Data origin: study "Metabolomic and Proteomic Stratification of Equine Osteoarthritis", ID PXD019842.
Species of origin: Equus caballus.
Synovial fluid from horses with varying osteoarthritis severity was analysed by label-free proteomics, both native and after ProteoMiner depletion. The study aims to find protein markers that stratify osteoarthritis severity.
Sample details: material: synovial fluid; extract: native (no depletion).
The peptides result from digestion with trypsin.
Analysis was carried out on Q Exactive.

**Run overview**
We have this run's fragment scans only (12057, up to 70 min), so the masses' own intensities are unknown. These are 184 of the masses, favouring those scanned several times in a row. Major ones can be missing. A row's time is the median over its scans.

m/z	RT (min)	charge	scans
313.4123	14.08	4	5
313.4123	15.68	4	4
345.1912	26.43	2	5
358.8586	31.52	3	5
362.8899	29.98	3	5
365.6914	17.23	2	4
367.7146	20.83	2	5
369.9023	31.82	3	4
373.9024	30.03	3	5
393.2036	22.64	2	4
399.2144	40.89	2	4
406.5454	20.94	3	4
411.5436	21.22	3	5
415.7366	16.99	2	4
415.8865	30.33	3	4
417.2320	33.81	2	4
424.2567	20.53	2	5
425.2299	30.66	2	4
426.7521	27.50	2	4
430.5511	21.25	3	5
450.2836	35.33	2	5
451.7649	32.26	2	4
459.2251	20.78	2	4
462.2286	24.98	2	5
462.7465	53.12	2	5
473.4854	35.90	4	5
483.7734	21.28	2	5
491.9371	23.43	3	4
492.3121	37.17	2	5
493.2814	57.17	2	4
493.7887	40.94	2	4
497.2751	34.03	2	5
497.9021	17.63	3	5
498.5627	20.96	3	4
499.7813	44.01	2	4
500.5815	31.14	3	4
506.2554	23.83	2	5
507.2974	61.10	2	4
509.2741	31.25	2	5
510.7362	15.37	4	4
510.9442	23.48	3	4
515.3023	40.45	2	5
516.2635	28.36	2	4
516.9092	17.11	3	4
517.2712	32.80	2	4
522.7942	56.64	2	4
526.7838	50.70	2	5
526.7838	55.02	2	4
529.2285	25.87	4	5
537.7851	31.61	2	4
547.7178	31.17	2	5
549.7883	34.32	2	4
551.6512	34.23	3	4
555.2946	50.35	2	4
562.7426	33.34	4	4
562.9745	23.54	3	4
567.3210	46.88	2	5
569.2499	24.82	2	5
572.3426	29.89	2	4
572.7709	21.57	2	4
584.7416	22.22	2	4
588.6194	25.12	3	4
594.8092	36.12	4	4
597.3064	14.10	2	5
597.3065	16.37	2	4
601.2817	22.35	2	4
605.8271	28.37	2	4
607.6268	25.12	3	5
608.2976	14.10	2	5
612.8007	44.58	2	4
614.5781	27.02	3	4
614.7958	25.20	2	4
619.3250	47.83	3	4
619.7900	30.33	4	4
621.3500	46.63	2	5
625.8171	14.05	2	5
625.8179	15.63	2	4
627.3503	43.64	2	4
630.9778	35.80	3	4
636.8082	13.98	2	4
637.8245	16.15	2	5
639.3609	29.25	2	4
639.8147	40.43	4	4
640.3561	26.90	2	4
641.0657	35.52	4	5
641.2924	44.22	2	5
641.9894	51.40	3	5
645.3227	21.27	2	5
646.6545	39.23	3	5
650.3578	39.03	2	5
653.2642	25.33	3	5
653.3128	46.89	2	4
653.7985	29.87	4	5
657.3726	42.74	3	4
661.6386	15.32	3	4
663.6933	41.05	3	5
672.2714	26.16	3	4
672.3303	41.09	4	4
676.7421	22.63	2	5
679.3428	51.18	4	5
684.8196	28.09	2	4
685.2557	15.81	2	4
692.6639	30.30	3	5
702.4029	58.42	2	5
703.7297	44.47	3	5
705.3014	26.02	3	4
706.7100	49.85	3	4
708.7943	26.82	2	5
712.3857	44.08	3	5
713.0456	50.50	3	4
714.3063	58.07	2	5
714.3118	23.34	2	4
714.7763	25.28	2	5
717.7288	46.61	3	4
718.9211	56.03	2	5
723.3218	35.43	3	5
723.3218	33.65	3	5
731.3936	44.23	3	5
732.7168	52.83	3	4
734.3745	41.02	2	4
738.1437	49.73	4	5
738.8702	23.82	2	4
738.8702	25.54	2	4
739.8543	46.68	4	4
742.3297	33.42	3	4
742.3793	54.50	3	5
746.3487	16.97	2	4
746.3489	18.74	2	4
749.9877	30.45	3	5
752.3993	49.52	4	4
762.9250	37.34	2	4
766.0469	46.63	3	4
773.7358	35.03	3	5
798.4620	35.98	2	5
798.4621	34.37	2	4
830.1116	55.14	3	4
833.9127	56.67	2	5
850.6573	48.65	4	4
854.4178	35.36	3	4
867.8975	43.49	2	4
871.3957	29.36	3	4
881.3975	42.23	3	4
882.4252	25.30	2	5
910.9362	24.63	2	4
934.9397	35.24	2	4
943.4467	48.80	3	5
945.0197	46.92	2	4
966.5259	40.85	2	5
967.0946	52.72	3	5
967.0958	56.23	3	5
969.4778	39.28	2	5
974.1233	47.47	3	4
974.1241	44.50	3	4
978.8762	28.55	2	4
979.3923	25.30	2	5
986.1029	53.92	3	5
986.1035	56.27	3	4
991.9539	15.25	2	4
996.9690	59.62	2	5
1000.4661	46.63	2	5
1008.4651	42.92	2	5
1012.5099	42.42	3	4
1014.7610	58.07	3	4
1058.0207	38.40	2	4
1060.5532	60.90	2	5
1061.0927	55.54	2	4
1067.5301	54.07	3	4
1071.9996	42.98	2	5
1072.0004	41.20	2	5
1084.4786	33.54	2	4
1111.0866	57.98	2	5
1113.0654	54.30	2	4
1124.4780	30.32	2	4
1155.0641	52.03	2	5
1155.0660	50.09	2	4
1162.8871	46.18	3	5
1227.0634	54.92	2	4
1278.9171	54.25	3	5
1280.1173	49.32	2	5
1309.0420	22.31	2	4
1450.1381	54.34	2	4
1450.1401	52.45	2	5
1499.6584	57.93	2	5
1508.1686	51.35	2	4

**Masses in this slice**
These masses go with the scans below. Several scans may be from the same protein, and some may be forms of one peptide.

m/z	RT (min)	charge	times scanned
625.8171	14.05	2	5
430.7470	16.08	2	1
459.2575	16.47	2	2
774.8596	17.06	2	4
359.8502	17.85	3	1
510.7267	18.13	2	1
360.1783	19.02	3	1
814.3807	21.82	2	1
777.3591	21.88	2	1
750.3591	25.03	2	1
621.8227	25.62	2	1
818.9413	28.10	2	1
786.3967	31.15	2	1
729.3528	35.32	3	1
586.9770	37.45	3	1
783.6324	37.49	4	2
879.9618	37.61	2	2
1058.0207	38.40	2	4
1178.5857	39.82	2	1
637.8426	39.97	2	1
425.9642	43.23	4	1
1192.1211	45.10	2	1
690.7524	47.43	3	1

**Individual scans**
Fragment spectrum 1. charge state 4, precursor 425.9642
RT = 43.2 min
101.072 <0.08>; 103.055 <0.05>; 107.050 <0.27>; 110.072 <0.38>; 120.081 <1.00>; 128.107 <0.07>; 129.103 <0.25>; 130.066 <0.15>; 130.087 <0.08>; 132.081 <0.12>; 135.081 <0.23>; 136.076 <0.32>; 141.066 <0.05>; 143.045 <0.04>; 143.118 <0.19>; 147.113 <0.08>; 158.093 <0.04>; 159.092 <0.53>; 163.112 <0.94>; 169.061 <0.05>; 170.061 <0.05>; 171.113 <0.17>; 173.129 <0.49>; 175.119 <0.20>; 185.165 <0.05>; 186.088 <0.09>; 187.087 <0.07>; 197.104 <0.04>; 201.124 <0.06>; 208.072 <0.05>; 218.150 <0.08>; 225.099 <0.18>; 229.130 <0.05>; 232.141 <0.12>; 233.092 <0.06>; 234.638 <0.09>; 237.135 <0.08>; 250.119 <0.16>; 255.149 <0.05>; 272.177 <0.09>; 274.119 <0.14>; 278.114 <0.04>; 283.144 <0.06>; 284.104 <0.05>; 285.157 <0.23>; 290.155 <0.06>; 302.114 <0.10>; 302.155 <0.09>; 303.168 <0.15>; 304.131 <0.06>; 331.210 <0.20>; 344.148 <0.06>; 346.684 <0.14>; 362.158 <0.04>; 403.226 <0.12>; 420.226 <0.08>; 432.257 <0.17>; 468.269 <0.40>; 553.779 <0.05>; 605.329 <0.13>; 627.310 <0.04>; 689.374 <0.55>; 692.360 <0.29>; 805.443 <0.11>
Peak annotations: 175.119 y1, 232.141 y2, 331.210 y3, 468.269 y4, 234.638 y4++, 605.329 y5, 303.168 y5++, 692.360 y6, 346.684 y6++, 805.443 y7, 403.226 y7++, 553.779 y9++, 627.310 y10++, 171.113 b2, 285.157 b3, 158.093 y1-NH3, 143.118 a2, 173.129 internal IS-CO, 186.088 internal AN, 197.104 internal SH-CO, 201.124 internal IS, 225.099 internal SH, 237.135 internal HV, 250.119 internal NY-CO, 274.119 internal DW-CO, 278.114 internal NY, 302.114 internal DW, 344.148 internal SHH-H2O, 362.158 internal SHH, 110.072 imm. H, 120.081 imm. F, 136.076 imm. Y, 159.092 imm. W
Match: VANYFDWISHHVGR
Conf.: very high

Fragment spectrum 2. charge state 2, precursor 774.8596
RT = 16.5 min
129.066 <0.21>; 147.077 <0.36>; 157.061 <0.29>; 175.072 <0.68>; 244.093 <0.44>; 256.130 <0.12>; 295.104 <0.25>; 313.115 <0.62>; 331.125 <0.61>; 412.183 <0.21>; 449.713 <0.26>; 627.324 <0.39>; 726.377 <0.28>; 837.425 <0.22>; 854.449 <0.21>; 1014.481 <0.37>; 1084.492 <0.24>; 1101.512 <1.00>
Peak annotations: 627.324 y5, 854.449 y7, 1014.481 y8, 1101.512 y9, 175.072 b2, 837.425 y7-NH3, 1084.492 y9-NH3, 157.061 b2-H2O, 244.093 b3-H2O, 331.125 b4-H2O, 147.077 a2
Match: SSSSVSC(+57.02)QVTH(+57.02)QGK
Conf.: very low

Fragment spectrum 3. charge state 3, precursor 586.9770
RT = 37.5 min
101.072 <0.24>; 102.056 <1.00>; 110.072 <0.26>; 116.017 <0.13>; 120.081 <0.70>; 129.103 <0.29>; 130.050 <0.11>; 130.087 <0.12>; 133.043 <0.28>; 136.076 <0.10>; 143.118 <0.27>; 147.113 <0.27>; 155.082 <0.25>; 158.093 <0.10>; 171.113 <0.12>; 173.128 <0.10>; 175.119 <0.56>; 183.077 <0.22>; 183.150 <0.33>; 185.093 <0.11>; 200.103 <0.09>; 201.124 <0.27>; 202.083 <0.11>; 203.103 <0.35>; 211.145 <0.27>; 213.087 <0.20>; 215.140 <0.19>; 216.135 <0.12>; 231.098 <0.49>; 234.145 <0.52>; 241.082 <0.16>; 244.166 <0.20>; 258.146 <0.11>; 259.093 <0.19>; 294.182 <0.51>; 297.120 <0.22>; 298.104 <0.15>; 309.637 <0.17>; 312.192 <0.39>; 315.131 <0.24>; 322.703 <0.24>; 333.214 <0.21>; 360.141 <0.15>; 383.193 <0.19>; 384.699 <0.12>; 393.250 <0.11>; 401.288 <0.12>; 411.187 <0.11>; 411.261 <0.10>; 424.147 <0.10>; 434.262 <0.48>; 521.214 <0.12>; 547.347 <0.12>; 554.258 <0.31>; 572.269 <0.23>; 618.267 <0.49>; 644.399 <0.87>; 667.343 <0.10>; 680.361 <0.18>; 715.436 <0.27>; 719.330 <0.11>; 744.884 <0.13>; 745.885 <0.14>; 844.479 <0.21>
Peak annotations: 147.113 y1, 234.145 y2, 333.214 y3, 434.262 y4, 547.347 y5, 644.399 y6, 322.703 y6++, 715.436 y7, 844.479 y8, 200.103 b2, 315.131 b3, 572.269 b6, 129.103 y1-H2O, 130.087 y1-NH3, 216.135 y2-H2O, 183.077 b2-NH3, 297.120 b3-H2O, 298.104 b3-NH3, 411.187 b4-NH3, 554.258 b6-H2O, 667.343 b7-H2O, 101.072 a1, 258.146 internal LSG, 294.182 internal PLT-H2O, 312.192 internal PLT, 360.141 internal TEE, 411.261 internal PLTV, 102.056 imm. E
Match: QADLSGITEEAPLTVSK
Conf.: very high

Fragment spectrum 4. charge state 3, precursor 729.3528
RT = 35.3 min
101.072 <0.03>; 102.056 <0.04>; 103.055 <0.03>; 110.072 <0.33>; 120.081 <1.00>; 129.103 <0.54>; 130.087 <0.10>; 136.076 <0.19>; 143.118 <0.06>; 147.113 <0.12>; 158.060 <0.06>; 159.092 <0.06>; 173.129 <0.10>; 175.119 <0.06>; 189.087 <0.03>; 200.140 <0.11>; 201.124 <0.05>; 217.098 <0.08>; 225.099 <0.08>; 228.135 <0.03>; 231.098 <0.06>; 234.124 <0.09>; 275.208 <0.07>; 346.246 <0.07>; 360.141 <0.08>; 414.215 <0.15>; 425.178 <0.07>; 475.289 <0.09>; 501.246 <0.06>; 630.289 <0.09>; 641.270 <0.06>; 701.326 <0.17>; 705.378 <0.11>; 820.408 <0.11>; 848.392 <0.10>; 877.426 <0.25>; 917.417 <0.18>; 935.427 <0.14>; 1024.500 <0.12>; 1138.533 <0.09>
Peak annotations: 147.113 y1, 275.208 y2, 346.246 y3, 475.289 y4, 705.378 y6, 820.408 y7, 877.426 y8, 1024.500 y9, 1138.533 y10, 414.215 b3, 501.246 b4, 630.289 b5, 701.326 b6, 848.392 b7, 935.427 b8, 129.103 y1-H2O, 130.087 y1-NH3, 917.417 b8-H2O, 173.129 internal SI-CO, 200.140 internal AK, 201.124 internal SI, 225.099 internal HS, 228.135 internal IN, 231.098 internal TE, 360.141 internal TEE, 425.178 internal HSEA, 102.056 imm. E, 110.072 imm. H, 120.081 imm. F, 136.076 imm. Y
Match: LYHSEAFSINFGDTEEAKK
Conf.: very high

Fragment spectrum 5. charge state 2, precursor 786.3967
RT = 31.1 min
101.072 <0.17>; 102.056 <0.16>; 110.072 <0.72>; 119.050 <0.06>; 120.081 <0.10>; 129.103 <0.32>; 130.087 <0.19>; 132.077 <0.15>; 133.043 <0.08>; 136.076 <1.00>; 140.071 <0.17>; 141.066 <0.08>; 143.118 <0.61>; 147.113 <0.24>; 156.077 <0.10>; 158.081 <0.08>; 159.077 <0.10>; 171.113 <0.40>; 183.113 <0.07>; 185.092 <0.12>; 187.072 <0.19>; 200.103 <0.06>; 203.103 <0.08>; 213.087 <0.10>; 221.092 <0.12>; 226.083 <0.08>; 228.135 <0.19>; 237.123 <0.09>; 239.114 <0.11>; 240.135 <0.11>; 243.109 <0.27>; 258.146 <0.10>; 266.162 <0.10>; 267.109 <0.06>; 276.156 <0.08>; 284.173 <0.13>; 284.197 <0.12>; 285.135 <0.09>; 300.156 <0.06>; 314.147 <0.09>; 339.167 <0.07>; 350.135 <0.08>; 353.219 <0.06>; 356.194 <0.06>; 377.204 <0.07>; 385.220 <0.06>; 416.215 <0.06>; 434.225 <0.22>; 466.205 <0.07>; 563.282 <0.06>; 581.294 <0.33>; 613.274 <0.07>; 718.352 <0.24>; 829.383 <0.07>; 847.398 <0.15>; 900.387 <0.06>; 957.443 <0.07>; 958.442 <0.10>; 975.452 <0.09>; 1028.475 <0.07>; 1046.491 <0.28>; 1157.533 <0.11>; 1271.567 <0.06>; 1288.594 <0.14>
Peak annotations: 147.113 y1, 276.156 y2, 377.204 y3, 434.225 y4, 581.294 y5, 718.352 y6, 847.398 y7, 975.452 y8, 1046.491 y9, 1288.594 y11, 171.113 b2, 284.197 b3, 129.103 y1-H2O, 130.087 y1-NH3, 258.146 y2-H2O, 416.215 y4-H2O, 563.282 y5-H2O, 829.383 y7-H2O, 957.443 y8-H2O, 1028.475 y9-H2O, 1157.533 y10-NH3, 1271.567 y11-NH3, 143.118 a2, 141.066 internal GT-H2O, 159.077 internal GT, 200.103 internal QA, 228.135 internal LN, 239.114 internal EH-CO, 243.109 internal NQ, 267.109 internal EH, 285.135 internal HF, 314.147 internal NQA, 356.194 internal LNQ, 466.205 internal AQEH, 101.072 imm. Q, 102.056 imm. E, 110.072 imm. H, 120.081 imm. F
Match: GLLNQAQEHFGTEK
Conf.: very high

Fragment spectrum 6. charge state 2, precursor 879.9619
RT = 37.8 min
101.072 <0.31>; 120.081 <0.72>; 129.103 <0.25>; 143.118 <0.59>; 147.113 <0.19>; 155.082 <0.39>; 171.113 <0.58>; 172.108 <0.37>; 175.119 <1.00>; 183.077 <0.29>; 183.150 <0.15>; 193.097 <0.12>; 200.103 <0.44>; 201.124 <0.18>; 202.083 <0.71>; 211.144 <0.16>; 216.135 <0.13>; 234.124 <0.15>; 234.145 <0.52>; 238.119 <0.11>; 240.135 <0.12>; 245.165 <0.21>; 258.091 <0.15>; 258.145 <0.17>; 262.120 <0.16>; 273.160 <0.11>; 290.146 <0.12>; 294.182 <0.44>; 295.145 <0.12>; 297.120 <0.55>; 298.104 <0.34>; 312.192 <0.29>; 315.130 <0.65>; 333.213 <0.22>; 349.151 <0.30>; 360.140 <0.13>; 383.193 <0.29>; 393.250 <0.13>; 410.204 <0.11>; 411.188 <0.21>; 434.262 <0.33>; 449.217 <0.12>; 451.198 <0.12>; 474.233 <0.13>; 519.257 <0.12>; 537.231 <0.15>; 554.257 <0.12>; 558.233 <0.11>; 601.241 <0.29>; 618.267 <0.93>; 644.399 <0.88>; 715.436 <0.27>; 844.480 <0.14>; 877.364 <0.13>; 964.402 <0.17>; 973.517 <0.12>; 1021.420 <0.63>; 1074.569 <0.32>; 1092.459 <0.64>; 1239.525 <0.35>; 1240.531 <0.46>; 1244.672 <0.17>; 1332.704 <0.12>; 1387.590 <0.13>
Same neutral mass as scan 3, in a different charge state and at about the same time. The peaks in common include scan 3's b3, y1, y2, y3, y4, y6, y7 and y8.
Peak annotations: 147.113 y1, 234.145 y2, 333.213 y3, 434.262 y4, 644.399 y6, 715.436 y7, 844.480 y8, 973.517 y9, 1074.569 y10, 1244.672 y12, 200.103 b2, 315.130 b3, 129.103 y1-H2O, 216.135 y2-H2O, 183.077 b2-NH3, 297.120 b3-H2O, 298.104 b3-NH3, 410.204 b4-H2O, 411.188 b4-NH3, 554.257 b6-H2O, 101.072 a1, 172.108 a2, 294.182 internal PLT-H2O, 312.192 internal PLT, 360.140 internal TEE
Match: QADLSGITEEAPLTVSK
Conf.: very high
Probable second peptide in the scan: AVSNFFAGSC(+57.02)VPC(+57.02)ADR/2 at m/z 879.39, with 171.113 b2, 175.119 y1, 258.145 b3, 290.146 y2, 519.257 b5, 618.267 y5, 877.364 y7, 964.402 y8, 1021.420 y9, 1092.459 y10, 1239.525 y11

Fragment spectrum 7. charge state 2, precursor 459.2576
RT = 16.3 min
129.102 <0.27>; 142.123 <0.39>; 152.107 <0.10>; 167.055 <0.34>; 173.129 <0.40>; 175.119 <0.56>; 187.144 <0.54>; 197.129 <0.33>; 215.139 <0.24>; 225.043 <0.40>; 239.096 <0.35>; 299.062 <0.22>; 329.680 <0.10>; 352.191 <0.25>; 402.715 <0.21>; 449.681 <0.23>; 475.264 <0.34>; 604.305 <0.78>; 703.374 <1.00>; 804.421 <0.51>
Peak annotations: 175.119 y1, 475.264 y3, 703.374 y5, 352.191 y5++, 804.421 y6, 402.715 y6++, 215.139 b2, 197.129 b2-H2O, 187.144 a2
Match: ITDLK(+57.02)DR
Conf.: low
Could also be: ITDLKD(+57.02)R - very low

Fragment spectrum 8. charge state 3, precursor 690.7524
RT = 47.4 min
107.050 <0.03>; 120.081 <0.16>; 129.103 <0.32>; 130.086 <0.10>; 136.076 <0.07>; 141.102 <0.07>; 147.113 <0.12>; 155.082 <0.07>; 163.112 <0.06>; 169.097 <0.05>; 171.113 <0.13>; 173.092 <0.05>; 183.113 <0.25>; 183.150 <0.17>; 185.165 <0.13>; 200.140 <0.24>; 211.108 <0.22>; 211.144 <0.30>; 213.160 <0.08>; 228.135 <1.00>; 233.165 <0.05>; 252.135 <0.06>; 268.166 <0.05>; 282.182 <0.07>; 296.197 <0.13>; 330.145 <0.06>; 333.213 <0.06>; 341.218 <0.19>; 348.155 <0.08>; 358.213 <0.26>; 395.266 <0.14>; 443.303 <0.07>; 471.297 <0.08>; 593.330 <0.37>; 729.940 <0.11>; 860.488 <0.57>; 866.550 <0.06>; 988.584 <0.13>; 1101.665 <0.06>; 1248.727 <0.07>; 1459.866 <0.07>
Peak annotations: 147.113 y1, 333.213 y3, 593.330 y5, 860.488 y8, 988.584 y9, 1101.665 y10, 1248.727 y11, 729.940 y13++, 228.135 b2, 341.218 b3, 129.103 y1-H2O, 130.086 y1-NH3, 211.108 b2-NH3, 200.140 a2, 155.082 internal PG, 171.113 internal VA, 173.092 internal AT, 183.150 internal PL-CO, 185.165 internal LV-CO, 211.144 internal PL, 213.160 internal LV, 268.166 internal PGI, 330.145 internal PYS-H2O, 348.155 internal PYS, 358.213 internal PLF, 471.297 internal PLFL, 120.081 imm. F, 136.076 imm. Y
Match: LNLVATPLFLKPGIPYSVK
Conf.: very high

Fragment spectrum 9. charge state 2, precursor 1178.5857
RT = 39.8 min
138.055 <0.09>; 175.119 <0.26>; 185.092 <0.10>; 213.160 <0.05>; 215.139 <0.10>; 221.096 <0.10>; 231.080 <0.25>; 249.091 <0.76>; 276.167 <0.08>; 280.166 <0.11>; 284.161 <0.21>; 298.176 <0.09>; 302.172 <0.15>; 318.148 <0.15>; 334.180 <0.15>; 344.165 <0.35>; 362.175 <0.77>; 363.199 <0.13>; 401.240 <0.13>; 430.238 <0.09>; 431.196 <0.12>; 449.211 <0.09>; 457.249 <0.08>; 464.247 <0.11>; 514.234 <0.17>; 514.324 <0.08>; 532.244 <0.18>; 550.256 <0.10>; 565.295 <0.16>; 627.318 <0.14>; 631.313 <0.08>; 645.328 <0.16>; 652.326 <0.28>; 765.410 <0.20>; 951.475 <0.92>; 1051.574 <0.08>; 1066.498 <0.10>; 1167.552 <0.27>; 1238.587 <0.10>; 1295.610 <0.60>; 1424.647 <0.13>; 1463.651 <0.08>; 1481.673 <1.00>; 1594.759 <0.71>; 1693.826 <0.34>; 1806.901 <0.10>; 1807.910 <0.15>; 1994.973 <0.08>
Peak annotations: 175.119 y1, 276.167 y2, 363.199 y3, 464.247 y4, 565.295 y5, 652.326 y6, 765.410 y7, 951.475 y9, 1066.498 y10, 1167.552 y11, 1238.587 y12, 1295.610 y13, 1424.647 y14, 1481.673 y15, 1594.759 y16, 1693.826 y17, 1806.901 y18, 249.091 b2, 362.175 b3, 449.211 b4, 550.256 b5, 1463.651 y15-H2O, 185.092 b2-CH4SO, 231.080 b2-H2O, 298.176 b3-CH4SO, 344.165 b3-H2O, 431.196 b4-H2O, 532.244 b5-H2O, 645.328 b6-H2O, 221.096 a2, 334.180 a3, 213.160 internal LV, 215.139 internal TI, 284.161 internal TIS-H2O, 302.172 internal TIS, 401.240 internal STLV, 1807.910 y18 M+1
Match: M(+15.99)TISTLVLGEGATDGEISTTSTR
Conf.: very high

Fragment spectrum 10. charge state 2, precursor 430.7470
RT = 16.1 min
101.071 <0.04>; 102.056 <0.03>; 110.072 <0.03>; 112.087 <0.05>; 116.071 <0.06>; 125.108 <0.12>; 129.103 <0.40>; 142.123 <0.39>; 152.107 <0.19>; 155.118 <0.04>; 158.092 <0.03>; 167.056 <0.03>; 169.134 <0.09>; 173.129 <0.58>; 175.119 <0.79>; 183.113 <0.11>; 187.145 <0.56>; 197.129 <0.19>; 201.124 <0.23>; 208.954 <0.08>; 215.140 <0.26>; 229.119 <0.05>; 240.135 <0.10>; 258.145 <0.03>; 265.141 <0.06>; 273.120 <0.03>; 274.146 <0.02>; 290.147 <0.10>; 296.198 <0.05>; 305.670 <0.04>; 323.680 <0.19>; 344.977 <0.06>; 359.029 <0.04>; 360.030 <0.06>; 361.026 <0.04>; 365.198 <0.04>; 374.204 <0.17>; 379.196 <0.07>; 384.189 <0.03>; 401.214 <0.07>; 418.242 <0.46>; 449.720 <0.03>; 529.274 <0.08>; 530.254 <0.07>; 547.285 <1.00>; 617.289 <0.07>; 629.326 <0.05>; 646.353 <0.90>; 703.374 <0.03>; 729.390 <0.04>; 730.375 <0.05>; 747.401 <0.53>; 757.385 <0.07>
Peak annotations: 175.119 y1, 290.147 y2, 418.242 y3, 646.353 y5, 323.680 y5++, 747.401 y6, 374.204 y6++, 215.140 b2, 158.092 y1-NH3, 273.120 y2-NH3, 401.214 y3-NH3, 629.326 y5-NH3, 729.390 y6-H2O, 730.375 y6-NH3, 365.198 y6-H2O++, 197.129 b2-H2O, 187.145 a2, 201.124 internal DL-CO, 229.119 internal DL, 112.087 imm. R-NH3
Match: ITDLKDR
Conf.: high

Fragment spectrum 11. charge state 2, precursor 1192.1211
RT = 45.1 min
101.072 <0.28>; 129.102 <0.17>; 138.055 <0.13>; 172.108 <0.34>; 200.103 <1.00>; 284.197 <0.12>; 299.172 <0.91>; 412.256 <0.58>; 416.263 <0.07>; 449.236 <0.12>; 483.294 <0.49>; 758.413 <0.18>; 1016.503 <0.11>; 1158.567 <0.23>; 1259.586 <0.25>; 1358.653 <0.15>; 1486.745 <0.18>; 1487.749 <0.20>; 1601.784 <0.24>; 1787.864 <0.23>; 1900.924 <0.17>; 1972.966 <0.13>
Peak annotations: 416.263 y4, 758.413 y8, 1016.503 y10, 1259.586 y12, 1358.653 y13, 1486.745 y14, 1601.784 y15, 1787.864 y16, 1900.924 y17, 200.103 b2, 299.172 b3, 412.256 b4, 483.294 b5, 101.072 a1, 172.108 a2, 284.197 internal AVL, 1487.749 y14 M+1
Match: (+57.02)-AAVLALWDKVNEEEVGGEALGR
Conf.: moderate

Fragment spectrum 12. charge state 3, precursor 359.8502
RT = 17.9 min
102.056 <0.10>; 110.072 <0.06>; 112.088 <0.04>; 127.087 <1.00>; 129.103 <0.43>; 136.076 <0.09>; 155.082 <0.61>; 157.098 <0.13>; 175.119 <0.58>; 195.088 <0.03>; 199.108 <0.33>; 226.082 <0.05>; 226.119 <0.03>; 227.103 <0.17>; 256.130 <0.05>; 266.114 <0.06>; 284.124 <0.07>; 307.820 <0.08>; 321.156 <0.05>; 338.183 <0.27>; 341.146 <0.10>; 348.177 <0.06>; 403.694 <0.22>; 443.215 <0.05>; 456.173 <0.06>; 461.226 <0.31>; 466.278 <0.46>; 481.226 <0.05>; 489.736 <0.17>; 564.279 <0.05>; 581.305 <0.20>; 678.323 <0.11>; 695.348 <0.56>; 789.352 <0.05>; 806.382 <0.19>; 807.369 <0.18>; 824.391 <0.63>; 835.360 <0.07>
Peak annotations: 175.119 y1, 338.183 y2, 466.278 y3, 581.305 y4, 695.348 y5, 348.177 y5++, 824.391 y6, 461.226 y7++, 307.820 y7+++, 489.736 y8++, 157.098 b2, 321.156 y2-NH3, 564.279 y4-NH3, 678.323 y5-NH3, 806.382 y6-H2O, 807.369 y6-NH3, 403.694 y6-H2O++, 481.226 y8-NH3++, 129.103 a2, 127.087 internal GP-CO, 155.082 internal GP, 199.108 internal PE-CO, 227.103 internal PE, 266.114 internal GPE-H2O, 284.124 internal GPE, 341.146 internal PEN, 456.173 internal PEND, 102.056 imm. E, 112.088 imm. R-NH3, 136.076 imm. Y
Match: VGPENDKYR
Conf.: very high

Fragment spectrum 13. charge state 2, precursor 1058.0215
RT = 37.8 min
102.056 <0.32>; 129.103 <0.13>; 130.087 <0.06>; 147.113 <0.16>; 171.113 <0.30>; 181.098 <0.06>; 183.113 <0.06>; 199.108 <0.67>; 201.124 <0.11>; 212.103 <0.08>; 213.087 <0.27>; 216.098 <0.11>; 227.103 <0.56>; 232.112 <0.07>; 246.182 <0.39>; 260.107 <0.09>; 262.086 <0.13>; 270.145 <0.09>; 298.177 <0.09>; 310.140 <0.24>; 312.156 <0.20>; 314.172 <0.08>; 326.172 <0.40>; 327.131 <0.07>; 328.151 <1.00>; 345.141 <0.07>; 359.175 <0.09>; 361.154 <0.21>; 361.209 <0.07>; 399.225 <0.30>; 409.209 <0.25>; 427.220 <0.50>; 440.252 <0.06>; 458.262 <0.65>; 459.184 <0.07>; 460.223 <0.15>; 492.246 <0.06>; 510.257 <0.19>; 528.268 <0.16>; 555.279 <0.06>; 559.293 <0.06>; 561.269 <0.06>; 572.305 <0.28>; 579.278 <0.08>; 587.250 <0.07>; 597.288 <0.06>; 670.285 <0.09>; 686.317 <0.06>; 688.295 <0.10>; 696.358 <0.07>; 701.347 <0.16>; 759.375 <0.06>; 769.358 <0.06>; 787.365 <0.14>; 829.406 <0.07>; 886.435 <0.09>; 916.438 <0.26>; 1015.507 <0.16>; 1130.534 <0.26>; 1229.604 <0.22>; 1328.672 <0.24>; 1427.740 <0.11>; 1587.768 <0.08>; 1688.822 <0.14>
Peak annotations: 147.113 y1, 246.182 y2, 361.209 y3, 458.262 y4, 572.305 y5, 701.347 y6, 829.406 y7, 916.438 y8, 1015.507 y9, 1130.534 y10, 1229.604 y11, 1328.672 y12, 1427.740 y13, 1587.768 y14, 1688.822 y15, 199.108 b2, 328.151 b3, 427.220 b4, 528.268 b5, 688.295 b6, 787.365 b7, 886.435 b8, 129.103 y1-H2O, 130.087 y1-NH3, 440.252 y4-H2O, 555.279 y5-NH3, 181.098 b2-H2O, 310.140 b3-H2O, 409.209 b4-H2O, 510.257 b5-H2O, 670.285 b6-H2O, 769.358 b7-H2O, 171.113 a2, 399.225 a4, 759.375 a7, 183.113 internal VT-H2O, 201.124 internal VT, 212.103 internal NP, 213.087 internal PD, 216.098 internal SQ, 227.103 internal PE, 232.112 internal C(+57.02)V-CO, 260.107 internal C(+57.02)V, 262.086 internal TC(+57.02), 312.156 internal PDV, 314.172 internal VVD, 326.172 internal PEV, 327.131 internal NPD, 345.141 internal SQE, 359.175 internal C(+57.02)VV, 361.154 internal VTC(+57.02), 459.184 internal SQEN, 460.223 internal VTC(+57.02)V, 587.250 internal PEVTC(+57.02), 686.317 internal PEVTC(+57.02)V, 102.056 imm. E
Match: TPEVTC(+57.02)VVVDVSQENPDVK
Conf.: very high

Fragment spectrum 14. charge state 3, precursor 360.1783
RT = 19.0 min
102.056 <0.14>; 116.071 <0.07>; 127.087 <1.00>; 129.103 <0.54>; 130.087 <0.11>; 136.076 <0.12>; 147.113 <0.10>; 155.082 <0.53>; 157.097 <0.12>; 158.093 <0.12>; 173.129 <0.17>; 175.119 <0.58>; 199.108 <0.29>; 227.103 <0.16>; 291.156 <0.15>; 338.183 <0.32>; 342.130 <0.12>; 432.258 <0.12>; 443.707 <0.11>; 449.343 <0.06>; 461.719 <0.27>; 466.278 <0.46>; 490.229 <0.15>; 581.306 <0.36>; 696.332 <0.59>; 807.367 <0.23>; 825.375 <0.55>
Against scan 12, the neutral mass is about 0.98 Da heavier. Shared peaks include scan 12's b2, y1, y2, y3 and y4. Moved by the same mass, divided by the ion's charge: scan 12's y5 to 696.332, y6 to 825.375, y7++ to 461.719, y8++ to 490.229.
Peak annotations: 175.119 y1, 338.183 y2, 466.278 y3, 581.306 y4, 291.156 y4++, 696.332 y5, 825.375 y6, 461.719 y7++, 490.229 y8++, 157.097 b2, 158.093 y1-NH3, 807.367 y6-H2O, 443.707 b8-H2O++, 129.103 a2, 127.087 internal GP-CO, 155.082 internal GP, 199.108 internal PE-CO, 227.103 internal PE, 342.130 internal PEN(+0.98), 102.056 imm. E, 136.076 imm. Y
Match: VGPEN(+0.98)DKYR
Conf.: very high

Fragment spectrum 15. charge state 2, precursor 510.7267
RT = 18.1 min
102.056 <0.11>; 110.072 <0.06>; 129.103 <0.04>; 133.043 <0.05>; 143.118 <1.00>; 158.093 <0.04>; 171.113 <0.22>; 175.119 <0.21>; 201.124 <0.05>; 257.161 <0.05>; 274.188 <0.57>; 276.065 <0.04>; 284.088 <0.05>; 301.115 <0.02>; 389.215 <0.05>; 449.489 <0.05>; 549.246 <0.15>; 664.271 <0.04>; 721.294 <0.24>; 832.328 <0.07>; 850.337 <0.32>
Peak annotations: 175.119 y1, 274.188 y2, 389.215 y3, 549.246 y4, 664.271 y5, 721.294 y6, 850.337 y7, 171.113 b2, 158.093 y1-NH3, 257.161 y2-NH3, 832.328 y7-H2O, 143.118 a2, 276.065 internal DC(+57.02), 102.056 imm. E, 133.043 imm. C(cam)
Match: AVEGDC(+57.02)DVR
Conf.: very high

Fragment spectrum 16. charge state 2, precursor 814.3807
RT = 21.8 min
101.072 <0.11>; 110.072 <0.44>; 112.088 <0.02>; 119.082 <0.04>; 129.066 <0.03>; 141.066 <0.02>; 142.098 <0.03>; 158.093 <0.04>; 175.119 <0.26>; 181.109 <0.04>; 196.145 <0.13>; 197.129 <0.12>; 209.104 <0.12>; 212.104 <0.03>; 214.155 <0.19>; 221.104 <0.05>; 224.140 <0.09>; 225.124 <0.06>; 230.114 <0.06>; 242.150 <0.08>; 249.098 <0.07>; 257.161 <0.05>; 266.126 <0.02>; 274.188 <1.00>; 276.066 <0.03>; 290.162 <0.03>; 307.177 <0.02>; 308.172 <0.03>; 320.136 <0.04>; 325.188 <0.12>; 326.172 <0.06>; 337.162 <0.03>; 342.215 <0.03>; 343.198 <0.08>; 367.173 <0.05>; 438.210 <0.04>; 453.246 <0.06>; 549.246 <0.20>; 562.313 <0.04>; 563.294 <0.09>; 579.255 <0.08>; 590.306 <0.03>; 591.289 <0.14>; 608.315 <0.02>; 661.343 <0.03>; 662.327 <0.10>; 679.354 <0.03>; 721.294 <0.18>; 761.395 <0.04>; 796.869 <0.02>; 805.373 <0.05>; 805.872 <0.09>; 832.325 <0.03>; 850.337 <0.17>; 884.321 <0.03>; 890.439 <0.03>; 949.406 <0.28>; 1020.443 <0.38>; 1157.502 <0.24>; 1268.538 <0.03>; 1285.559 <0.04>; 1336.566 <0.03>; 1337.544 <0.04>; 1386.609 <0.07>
Relative to scan 15, this peptide measures about 607.31 Da heavier. The peaks in common include scan 15's y1, y2, y4, y6 and y7.
Peak annotations: 175.119 y1, 274.188 y2, 549.246 y4, 721.294 y6, 850.337 y7, 949.406 y8, 1020.443 y9, 1157.502 y10, 579.255 y10++, 1285.559 y11, 1386.609 y12, 242.150 b2, 343.198 b3, 608.315 b5, 679.354 b6, 158.093 y1-NH3, 257.161 y2-NH3, 832.325 y7-H2O, 1268.538 y11-NH3, 224.140 b2-H2O, 225.124 b2-NH3, 325.188 b3-H2O, 326.172 b3-NH3, 453.246 b4-H2O, 590.306 b5-H2O, 591.289 b5-NH3, 661.343 b6-H2O, 662.327 b6-NH3, 761.395 b7-NH3, 890.439 b8-NH3, 1336.566 b12-H2O, 1337.544 b12-NH3, 101.072 a1, 214.155 a2, 805.373 precursor-H2O++, 805.872 precursor-NH3++, 181.109 internal HA-CO, 209.104 internal HA, 212.104 internal TQ-H2O, 230.114 internal TQ, 266.126 internal QH, 276.066 internal DC(+57.02), 308.172 internal HAV, 337.162 internal QHA, 367.173 internal TQH, 438.210 internal TQHA, 110.072 imm. H, 112.088 imm. R-NH3
Match: QLTQHAVEGDC(+57.02)DVR
Conf.: very high

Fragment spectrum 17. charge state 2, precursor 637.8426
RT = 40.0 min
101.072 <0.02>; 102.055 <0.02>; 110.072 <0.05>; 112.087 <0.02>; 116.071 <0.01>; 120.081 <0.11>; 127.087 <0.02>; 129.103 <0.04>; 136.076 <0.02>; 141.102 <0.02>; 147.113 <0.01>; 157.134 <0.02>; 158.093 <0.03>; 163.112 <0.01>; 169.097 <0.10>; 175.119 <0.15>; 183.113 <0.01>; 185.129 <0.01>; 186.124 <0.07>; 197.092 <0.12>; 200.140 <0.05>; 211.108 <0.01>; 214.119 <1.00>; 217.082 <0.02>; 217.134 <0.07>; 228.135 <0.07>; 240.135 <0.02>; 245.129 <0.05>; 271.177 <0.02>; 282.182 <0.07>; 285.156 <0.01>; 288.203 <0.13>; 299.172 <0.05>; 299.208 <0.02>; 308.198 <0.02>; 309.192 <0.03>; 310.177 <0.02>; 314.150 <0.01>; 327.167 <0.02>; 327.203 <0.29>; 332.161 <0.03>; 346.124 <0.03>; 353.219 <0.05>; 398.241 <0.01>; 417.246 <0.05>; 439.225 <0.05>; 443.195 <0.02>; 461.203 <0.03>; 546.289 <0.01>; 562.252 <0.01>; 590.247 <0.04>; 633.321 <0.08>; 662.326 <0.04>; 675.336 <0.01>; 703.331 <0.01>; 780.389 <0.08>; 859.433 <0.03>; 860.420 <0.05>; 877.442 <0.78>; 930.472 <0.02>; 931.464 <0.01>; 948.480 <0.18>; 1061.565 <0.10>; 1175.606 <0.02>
Peak annotations: 175.119 y1, 288.203 y2, 417.246 y3, 546.289 y4, 633.321 y5, 780.389 y6, 877.442 y7, 439.225 y7++, 948.480 y8, 1061.565 y9, 1175.606 y10, 214.119 b2, 327.203 b3, 398.241 b4, 158.093 y1-NH3, 271.177 y2-NH3, 859.433 y7-H2O, 860.420 y7-NH3, 930.472 y8-H2O, 197.092 b2-NH3, 309.192 b3-H2O, 310.177 b3-NH3, 186.124 a2, 299.208 a3, 141.102 internal AP-CO, 157.134 internal LA-CO, 169.097 internal AP, 185.129 internal LA, 200.140 internal NL-CO, 217.082 internal SE, 217.134 internal PF-CO, 228.135 internal NL, 245.129 internal PF, 282.182 internal LAP, 299.172 internal NLA, 314.150 internal PFS-H2O, 332.161 internal PFS, 346.124 internal SEE, 461.203 internal PFSE, 590.247 internal PFSEE, 703.331 internal PFSEEL, 102.055 imm. E, 112.087 imm. R-NH3, 120.081 imm. F
Match: VNLAPFSEELR
Conf.: very high

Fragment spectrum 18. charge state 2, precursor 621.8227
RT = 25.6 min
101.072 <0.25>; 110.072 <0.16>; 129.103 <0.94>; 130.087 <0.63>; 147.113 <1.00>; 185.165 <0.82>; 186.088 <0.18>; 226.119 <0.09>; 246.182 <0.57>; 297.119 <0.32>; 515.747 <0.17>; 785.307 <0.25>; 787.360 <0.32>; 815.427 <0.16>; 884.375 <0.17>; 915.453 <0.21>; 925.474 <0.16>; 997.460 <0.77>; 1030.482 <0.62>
Peak annotations: 147.113 y1, 246.182 y2, 787.360 y6, 915.453 y7, 1030.482 y8, 515.747 y8++, 997.460 b8, 129.103 y1-H2O, 130.087 y1-NH3, 185.165 a2, 101.072 imm. Q
Match: LVDKFQEDVK, carrying a sodium ion in place of a proton (+21.982 Da) at an undetermined site
Conf.: high

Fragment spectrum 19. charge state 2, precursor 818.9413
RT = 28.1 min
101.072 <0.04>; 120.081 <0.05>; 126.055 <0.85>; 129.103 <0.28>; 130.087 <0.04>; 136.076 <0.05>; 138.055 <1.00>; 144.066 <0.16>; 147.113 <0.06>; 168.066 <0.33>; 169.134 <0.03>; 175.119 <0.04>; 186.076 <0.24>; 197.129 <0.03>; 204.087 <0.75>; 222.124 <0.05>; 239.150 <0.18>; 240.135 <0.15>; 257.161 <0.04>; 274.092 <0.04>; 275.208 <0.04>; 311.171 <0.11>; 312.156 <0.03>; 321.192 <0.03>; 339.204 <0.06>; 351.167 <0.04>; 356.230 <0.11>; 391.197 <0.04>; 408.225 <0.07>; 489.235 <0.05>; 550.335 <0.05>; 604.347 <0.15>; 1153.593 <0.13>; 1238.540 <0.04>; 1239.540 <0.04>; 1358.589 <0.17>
Peak annotations: 147.113 y1, 275.208 y2, 550.335 y4, 1153.593 y9, 257.161 b2, 356.230 b3, 129.103 y1-H2O, 130.087 y1-NH3, 239.150 b2-H2O, 240.135 b2-NH3, 339.204 b3-NH3, 101.072 a1, 120.081 imm. F, 136.076 imm. Y
Match: QKVQPYLDDFQKK
Conf.: very high

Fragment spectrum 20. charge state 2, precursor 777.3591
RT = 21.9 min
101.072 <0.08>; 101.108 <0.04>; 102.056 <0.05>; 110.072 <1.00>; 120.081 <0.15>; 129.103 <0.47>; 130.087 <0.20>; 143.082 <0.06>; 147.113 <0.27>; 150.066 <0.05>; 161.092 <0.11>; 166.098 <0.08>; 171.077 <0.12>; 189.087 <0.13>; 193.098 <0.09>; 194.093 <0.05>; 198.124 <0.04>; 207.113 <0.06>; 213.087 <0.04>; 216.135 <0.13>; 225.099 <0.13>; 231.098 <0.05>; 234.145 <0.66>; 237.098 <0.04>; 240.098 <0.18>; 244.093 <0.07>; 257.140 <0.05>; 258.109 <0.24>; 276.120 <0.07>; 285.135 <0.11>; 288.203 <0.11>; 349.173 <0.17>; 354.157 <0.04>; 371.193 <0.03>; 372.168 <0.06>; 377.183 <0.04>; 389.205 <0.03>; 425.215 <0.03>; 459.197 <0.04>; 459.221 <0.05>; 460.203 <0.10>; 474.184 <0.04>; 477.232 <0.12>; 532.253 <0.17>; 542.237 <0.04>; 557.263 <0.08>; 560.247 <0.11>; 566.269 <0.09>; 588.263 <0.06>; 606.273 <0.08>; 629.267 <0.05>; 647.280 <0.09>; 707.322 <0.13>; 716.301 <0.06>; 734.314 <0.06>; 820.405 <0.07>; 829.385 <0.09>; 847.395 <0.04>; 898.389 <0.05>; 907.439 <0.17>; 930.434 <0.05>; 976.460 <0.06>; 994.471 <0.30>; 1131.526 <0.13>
Peak annotations: 147.113 y1, 234.145 y2, 349.173 y3, 477.232 y4, 606.273 y5, 707.322 y6, 820.405 y7, 907.439 y8, 994.471 y9, 1131.526 y10, 566.269 y10++, 189.087 b2, 276.120 b3, 560.247 b5, 647.280 b6, 734.314 b7, 847.395 b8, 129.103 y1-H2O, 130.087 y1-NH3, 216.135 y2-H2O, 459.221 y4-H2O, 460.203 y4-NH3, 588.263 y5-H2O, 976.460 y9-H2O, 557.263 y10-H2O++, 171.077 b2-H2O, 258.109 b3-H2O, 542.237 b5-H2O, 629.267 b6-H2O, 716.301 b7-H2O, 829.385 b8-H2O, 930.434 b9-H2O, 161.092 a2, 532.253 a5, 213.087 internal TE-H2O, 225.099 internal HS, 231.098 internal TE, 244.093 internal QD, 257.140 internal FH-CO, 285.135 internal FH, 354.157 internal SFH-H2O, 372.168 internal SFH, 389.205 internal SSLT, 425.215 internal HSSL, 459.197 internal SSFH, 474.184 internal TEQD, 101.072 imm. Q, 101.108 imm. K, 102.056 imm. E, 110.072 imm. H, 120.081 imm. F
Match: TSSFHSSLTEQDSK
Conf.: very high

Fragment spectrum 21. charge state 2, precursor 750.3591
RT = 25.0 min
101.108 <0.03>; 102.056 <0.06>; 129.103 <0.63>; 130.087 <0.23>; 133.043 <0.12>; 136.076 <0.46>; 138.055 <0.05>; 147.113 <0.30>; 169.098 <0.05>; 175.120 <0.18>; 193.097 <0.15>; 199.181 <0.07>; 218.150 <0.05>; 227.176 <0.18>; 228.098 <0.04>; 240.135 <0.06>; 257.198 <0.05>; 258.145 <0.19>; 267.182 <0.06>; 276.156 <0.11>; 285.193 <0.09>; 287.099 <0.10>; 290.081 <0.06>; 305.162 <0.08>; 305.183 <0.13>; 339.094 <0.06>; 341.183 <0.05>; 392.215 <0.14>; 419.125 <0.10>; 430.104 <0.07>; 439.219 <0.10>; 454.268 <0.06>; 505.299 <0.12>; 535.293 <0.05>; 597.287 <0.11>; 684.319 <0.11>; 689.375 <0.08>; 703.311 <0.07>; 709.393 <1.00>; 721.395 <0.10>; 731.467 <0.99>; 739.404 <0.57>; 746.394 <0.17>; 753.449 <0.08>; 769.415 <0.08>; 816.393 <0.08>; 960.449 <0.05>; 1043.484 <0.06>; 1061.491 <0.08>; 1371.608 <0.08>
Peak annotations: 147.113 y1, 276.156 y2, 439.219 y3, 597.287 y5, 684.319 y6, 1371.608 y12, 285.193 b3, 703.311 b6, 816.393 b7, 960.449 b9, 1061.491 b10, 129.103 y1-H2O, 130.087 y1-NH3, 258.145 y2-H2O, 169.098 b2-NH3, 267.182 b3-H2O, 1043.484 b10-H2O, 101.108 a1, 257.198 a3, 419.125 internal C(+57.02)EE, 102.056 imm. E, 133.043 imm. C(cam), 136.076 imm. Y
Match: KGVC(+57.02)EEISGTYEK
Conf.: very high

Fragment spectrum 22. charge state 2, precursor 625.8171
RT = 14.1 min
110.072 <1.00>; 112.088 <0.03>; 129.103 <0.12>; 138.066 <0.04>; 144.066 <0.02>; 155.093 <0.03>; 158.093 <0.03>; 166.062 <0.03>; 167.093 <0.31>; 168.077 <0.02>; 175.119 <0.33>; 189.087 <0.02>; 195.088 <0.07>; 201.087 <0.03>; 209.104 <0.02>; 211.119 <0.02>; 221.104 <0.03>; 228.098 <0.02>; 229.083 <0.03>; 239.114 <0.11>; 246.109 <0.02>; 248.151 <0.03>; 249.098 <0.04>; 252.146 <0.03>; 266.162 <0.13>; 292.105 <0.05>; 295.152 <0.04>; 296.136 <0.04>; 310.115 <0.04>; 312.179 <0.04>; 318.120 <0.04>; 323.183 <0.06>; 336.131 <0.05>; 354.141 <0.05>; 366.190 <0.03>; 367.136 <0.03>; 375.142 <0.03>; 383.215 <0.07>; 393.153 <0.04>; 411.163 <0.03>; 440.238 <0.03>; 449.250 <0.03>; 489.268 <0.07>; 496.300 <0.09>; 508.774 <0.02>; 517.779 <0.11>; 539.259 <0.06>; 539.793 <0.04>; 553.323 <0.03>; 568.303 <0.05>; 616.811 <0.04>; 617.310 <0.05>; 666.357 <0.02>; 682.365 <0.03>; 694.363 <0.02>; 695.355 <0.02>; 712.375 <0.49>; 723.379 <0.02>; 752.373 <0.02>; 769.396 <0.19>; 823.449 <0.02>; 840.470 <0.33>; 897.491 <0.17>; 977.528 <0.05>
Peak annotations: none
Match: unknown

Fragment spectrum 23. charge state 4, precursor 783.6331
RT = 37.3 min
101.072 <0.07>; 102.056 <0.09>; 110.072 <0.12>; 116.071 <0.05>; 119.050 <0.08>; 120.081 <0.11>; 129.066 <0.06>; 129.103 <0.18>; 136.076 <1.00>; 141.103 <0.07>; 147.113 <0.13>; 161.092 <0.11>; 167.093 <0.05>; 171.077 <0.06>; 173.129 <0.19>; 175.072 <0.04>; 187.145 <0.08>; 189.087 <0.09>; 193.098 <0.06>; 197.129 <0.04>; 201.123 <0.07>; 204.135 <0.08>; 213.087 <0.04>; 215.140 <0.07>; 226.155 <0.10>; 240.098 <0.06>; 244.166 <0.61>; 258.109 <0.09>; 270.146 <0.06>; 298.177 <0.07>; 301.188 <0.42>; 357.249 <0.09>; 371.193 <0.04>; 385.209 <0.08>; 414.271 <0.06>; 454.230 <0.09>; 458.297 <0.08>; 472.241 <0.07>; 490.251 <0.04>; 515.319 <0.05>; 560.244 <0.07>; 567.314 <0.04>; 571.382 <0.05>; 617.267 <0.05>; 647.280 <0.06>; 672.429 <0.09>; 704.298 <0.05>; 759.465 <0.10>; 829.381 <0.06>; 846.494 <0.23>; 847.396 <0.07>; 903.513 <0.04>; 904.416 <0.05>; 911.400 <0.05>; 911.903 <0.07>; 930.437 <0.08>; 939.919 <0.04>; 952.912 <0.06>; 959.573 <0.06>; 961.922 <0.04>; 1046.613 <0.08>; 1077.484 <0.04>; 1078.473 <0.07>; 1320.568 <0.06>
Peak annotations: none
Match: no confident match

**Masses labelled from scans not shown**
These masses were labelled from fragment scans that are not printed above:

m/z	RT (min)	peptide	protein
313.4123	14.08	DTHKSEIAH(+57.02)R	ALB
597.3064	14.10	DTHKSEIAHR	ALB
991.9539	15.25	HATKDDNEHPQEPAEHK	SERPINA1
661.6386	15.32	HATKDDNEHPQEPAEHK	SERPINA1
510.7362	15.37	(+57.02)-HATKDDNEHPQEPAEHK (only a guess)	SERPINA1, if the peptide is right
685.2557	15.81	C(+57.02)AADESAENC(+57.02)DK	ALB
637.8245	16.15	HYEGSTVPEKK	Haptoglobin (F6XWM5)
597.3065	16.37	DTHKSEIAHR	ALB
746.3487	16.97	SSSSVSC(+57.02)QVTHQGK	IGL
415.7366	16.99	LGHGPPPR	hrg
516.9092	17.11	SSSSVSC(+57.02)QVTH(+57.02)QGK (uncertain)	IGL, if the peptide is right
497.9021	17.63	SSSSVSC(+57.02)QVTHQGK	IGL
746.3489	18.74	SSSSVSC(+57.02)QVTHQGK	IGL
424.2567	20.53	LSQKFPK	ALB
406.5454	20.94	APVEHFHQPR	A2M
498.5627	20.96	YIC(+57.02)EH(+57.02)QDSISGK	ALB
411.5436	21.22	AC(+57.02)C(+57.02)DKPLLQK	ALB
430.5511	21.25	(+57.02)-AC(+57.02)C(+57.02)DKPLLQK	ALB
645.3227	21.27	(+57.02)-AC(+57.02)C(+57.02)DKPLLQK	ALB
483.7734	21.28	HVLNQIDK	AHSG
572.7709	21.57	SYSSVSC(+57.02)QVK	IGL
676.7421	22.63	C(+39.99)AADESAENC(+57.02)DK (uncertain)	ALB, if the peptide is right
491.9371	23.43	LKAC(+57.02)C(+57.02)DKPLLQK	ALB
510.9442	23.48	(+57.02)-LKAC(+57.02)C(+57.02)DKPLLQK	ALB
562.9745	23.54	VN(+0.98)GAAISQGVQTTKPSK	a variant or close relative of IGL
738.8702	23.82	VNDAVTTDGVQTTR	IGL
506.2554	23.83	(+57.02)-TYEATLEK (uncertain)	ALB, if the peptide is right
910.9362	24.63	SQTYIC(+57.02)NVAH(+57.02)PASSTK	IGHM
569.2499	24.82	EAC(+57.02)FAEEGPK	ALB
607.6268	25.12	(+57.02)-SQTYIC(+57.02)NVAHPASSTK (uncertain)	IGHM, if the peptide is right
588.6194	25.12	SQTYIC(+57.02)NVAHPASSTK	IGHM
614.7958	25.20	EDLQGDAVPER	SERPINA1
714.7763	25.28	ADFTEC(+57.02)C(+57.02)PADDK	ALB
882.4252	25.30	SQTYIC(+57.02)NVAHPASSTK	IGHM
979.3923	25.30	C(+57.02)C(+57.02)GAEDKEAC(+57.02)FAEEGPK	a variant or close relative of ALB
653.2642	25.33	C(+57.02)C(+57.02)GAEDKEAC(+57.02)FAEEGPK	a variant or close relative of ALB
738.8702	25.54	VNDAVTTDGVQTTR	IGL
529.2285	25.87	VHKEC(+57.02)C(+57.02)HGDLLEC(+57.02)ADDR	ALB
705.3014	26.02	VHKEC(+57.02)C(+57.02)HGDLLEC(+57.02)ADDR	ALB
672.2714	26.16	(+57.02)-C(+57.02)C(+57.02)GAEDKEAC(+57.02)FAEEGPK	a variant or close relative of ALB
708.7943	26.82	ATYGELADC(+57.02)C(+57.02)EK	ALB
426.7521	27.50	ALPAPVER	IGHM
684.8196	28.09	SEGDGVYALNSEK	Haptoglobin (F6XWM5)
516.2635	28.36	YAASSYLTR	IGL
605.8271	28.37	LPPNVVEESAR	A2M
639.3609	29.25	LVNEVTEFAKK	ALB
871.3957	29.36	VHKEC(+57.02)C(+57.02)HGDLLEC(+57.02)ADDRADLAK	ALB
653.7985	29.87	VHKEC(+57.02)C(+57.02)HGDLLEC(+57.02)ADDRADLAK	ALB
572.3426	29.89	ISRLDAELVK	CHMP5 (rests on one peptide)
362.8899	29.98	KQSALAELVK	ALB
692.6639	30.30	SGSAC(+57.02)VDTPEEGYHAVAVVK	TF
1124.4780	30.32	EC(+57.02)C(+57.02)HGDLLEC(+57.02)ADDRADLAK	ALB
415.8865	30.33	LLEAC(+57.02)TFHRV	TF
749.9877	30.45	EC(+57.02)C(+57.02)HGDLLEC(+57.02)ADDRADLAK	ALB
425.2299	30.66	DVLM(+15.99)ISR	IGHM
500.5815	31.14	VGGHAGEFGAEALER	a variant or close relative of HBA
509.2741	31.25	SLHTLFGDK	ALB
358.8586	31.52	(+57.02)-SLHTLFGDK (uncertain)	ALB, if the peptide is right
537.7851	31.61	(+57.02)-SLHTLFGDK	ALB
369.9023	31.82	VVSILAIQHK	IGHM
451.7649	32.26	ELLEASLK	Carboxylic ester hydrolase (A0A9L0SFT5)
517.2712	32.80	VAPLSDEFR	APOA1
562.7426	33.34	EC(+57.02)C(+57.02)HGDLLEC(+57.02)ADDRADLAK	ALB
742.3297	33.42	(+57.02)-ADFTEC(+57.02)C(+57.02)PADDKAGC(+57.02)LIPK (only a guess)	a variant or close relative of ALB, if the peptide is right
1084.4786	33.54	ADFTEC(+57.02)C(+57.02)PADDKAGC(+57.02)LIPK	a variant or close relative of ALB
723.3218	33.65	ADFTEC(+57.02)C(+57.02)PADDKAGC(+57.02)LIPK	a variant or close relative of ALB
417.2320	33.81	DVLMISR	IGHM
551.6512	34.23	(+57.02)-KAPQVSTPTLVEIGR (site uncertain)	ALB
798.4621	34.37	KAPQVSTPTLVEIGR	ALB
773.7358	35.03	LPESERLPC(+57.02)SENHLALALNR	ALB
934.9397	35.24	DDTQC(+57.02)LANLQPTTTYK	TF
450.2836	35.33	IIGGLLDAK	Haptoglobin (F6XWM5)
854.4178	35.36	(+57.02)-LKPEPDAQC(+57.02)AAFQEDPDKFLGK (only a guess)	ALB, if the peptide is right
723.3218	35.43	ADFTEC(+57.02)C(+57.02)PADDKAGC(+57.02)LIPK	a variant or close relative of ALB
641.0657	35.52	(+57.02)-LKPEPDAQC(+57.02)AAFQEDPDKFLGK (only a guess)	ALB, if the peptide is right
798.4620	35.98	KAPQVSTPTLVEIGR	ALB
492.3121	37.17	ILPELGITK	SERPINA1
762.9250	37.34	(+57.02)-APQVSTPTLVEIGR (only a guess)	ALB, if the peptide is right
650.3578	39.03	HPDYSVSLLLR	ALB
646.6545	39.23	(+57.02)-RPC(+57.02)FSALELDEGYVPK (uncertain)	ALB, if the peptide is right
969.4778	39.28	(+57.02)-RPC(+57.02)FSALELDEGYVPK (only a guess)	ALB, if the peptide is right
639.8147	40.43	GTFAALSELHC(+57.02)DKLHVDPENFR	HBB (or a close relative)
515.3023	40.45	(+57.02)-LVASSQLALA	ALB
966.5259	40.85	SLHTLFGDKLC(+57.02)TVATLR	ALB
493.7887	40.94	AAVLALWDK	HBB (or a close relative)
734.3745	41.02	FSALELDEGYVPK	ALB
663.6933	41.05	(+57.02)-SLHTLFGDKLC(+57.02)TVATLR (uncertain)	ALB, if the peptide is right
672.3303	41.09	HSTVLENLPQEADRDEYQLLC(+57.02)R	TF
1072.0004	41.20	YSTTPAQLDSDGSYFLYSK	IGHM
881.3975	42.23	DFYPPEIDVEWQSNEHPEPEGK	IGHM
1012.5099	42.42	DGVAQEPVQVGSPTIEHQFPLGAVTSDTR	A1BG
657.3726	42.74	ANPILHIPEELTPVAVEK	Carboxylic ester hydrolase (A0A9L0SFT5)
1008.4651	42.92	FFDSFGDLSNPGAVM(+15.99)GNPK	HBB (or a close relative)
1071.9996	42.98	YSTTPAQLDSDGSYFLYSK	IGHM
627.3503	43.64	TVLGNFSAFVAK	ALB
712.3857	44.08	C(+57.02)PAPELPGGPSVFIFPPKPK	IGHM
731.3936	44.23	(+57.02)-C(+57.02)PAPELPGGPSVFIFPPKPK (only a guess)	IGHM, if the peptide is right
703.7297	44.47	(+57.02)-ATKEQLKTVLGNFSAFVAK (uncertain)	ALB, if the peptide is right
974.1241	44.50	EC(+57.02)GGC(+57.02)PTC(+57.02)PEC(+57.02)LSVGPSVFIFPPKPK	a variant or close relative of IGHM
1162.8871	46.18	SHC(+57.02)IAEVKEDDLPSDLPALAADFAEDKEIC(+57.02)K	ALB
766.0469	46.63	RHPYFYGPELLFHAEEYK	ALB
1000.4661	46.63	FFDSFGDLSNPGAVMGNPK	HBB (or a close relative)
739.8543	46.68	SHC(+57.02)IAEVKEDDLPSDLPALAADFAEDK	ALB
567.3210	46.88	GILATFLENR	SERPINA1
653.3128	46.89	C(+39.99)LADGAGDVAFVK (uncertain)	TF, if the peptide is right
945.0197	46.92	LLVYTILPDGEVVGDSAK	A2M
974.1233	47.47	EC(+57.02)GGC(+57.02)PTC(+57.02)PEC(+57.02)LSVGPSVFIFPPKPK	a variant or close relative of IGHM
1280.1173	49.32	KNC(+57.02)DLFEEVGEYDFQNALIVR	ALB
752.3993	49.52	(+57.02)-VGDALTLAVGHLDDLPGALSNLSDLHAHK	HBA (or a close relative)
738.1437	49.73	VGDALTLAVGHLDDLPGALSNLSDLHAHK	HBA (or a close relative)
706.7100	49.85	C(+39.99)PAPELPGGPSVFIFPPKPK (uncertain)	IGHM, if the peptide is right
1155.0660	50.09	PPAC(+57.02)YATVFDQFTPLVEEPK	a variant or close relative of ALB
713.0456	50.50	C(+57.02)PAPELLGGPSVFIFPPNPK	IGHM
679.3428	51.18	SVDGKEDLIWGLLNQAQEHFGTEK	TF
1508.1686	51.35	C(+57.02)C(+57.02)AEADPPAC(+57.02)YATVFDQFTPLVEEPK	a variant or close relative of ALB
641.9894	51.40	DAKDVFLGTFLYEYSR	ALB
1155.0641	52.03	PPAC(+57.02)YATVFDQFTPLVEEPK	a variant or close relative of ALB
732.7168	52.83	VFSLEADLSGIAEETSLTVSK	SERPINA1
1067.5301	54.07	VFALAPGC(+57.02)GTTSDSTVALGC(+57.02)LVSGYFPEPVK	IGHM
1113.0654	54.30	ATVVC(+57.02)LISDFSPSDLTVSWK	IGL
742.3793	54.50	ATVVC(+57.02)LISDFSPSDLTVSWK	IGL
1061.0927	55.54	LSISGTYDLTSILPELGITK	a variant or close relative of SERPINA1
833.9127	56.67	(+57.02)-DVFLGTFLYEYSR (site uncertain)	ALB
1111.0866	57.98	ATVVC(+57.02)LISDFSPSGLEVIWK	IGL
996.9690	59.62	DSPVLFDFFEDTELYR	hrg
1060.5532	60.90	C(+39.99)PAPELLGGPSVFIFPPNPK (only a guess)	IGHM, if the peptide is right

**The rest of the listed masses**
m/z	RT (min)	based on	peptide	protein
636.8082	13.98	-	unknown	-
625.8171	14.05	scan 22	unknown	-
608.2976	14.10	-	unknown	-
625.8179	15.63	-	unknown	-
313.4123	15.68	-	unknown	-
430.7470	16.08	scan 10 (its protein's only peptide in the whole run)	ITDLKDR	SPTA1 (rests on one peptide)
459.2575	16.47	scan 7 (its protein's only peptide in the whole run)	ITDLK(+57.02)DR (only a guess)	SPTA1, if the peptide is right (rests on one peptide)
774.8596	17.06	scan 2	SSSSVSC(+57.02)QVTH(+57.02)QGK (only a guess)	IGL, if the peptide is right
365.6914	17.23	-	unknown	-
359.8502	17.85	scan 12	VGPENDKYR	FGG
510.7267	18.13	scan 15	AVEGDC(+57.02)DVR	AHSG
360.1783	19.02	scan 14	VGPEN(+0.98)DKYR	FGG
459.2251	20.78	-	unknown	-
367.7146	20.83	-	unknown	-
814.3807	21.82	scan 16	QLTQHAVEGDC(+57.02)DVR	AHSG
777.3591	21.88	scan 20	TSSFHSSLTEQDSK	Ig-like domain-containing protein (A0A3Q2LJM7)
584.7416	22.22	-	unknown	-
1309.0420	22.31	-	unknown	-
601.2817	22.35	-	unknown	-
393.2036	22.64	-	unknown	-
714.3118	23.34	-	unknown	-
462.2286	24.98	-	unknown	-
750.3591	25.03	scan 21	KGVC(+57.02)EEISGTYEK	AMBP
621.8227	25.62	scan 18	LVDKFQEDVK plus a sodium ion in place of a proton (+21.982 Da), site not determined	SERPINA1
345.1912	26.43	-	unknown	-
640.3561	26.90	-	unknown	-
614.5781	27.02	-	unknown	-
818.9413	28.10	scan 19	QKVQPYLDDFQKK	APOA1
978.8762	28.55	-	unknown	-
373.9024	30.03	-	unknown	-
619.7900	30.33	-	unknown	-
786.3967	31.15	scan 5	GLLNQAQEHFGTEK	TF
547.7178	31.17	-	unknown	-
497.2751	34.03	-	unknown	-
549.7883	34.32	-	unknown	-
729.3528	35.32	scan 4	LYHSEAFSINFGDTEEAKK	SERPINA1
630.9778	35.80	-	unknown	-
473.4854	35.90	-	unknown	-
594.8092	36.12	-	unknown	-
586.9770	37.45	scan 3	QADLSGITEEAPLTVSK	a variant or close relative of SERPINA1
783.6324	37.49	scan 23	unknown	-
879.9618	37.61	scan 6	QADLSGITEEAPLTVSK	a variant or close relative of SERPINA1
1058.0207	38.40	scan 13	TPEVTC(+57.02)VVVDVSQENPDVK	IGHM
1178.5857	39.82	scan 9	M(+15.99)TISTLVLGEGATDGEISTTSTR	AMBP
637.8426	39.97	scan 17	VNLAPFSEELR	APOA1
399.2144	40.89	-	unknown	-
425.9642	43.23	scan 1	VANYFDWISHHVGR	CFI
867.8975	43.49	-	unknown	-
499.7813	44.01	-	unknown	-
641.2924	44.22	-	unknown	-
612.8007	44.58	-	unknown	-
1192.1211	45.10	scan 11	(+57.02)-AAVLALWDKVNEEEVGGEALGR (uncertain)	HBB (or a close relative), if the peptide is right
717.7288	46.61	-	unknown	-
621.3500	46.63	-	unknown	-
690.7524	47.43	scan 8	LNLVATPLFLKPGIPYSVK	Complement C5 (A0A9L0RMF3)
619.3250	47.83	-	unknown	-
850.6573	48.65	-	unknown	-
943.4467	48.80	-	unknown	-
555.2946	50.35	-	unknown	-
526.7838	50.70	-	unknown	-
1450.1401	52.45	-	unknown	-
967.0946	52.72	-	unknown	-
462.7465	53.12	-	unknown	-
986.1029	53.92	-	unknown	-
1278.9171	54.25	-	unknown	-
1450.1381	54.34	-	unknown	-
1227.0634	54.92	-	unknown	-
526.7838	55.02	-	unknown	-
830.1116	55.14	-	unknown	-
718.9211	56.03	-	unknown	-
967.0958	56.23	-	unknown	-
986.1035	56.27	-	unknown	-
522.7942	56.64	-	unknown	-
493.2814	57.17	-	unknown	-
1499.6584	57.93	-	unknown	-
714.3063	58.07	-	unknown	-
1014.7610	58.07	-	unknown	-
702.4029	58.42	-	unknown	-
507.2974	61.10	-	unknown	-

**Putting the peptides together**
- Scans 3, 4, 6 and 18: 3 peptides of Serpin family A member 1 (SERPINA1, F7CYP1) or of its close relatives.
- Scans 9 and 21: 2 peptides of Protein AMBP (AMBP, A0A5F5PEG5). These scans cover residues 63-85 and 88-100 of its 352 residues.
- Scans 15 and 16: 2 peptides of Alpha-2-HS-glycoprotein (AHSG, A0A5F5Q0V8). These scans cover residues 103-116 of its 363 residues.
- Scans 17 and 19: 2 peptides of Apolipoprotein A-I (APOA1, A0A9L0RR06). These scans cover residues 118-130 and 169-179 of its 251 residues.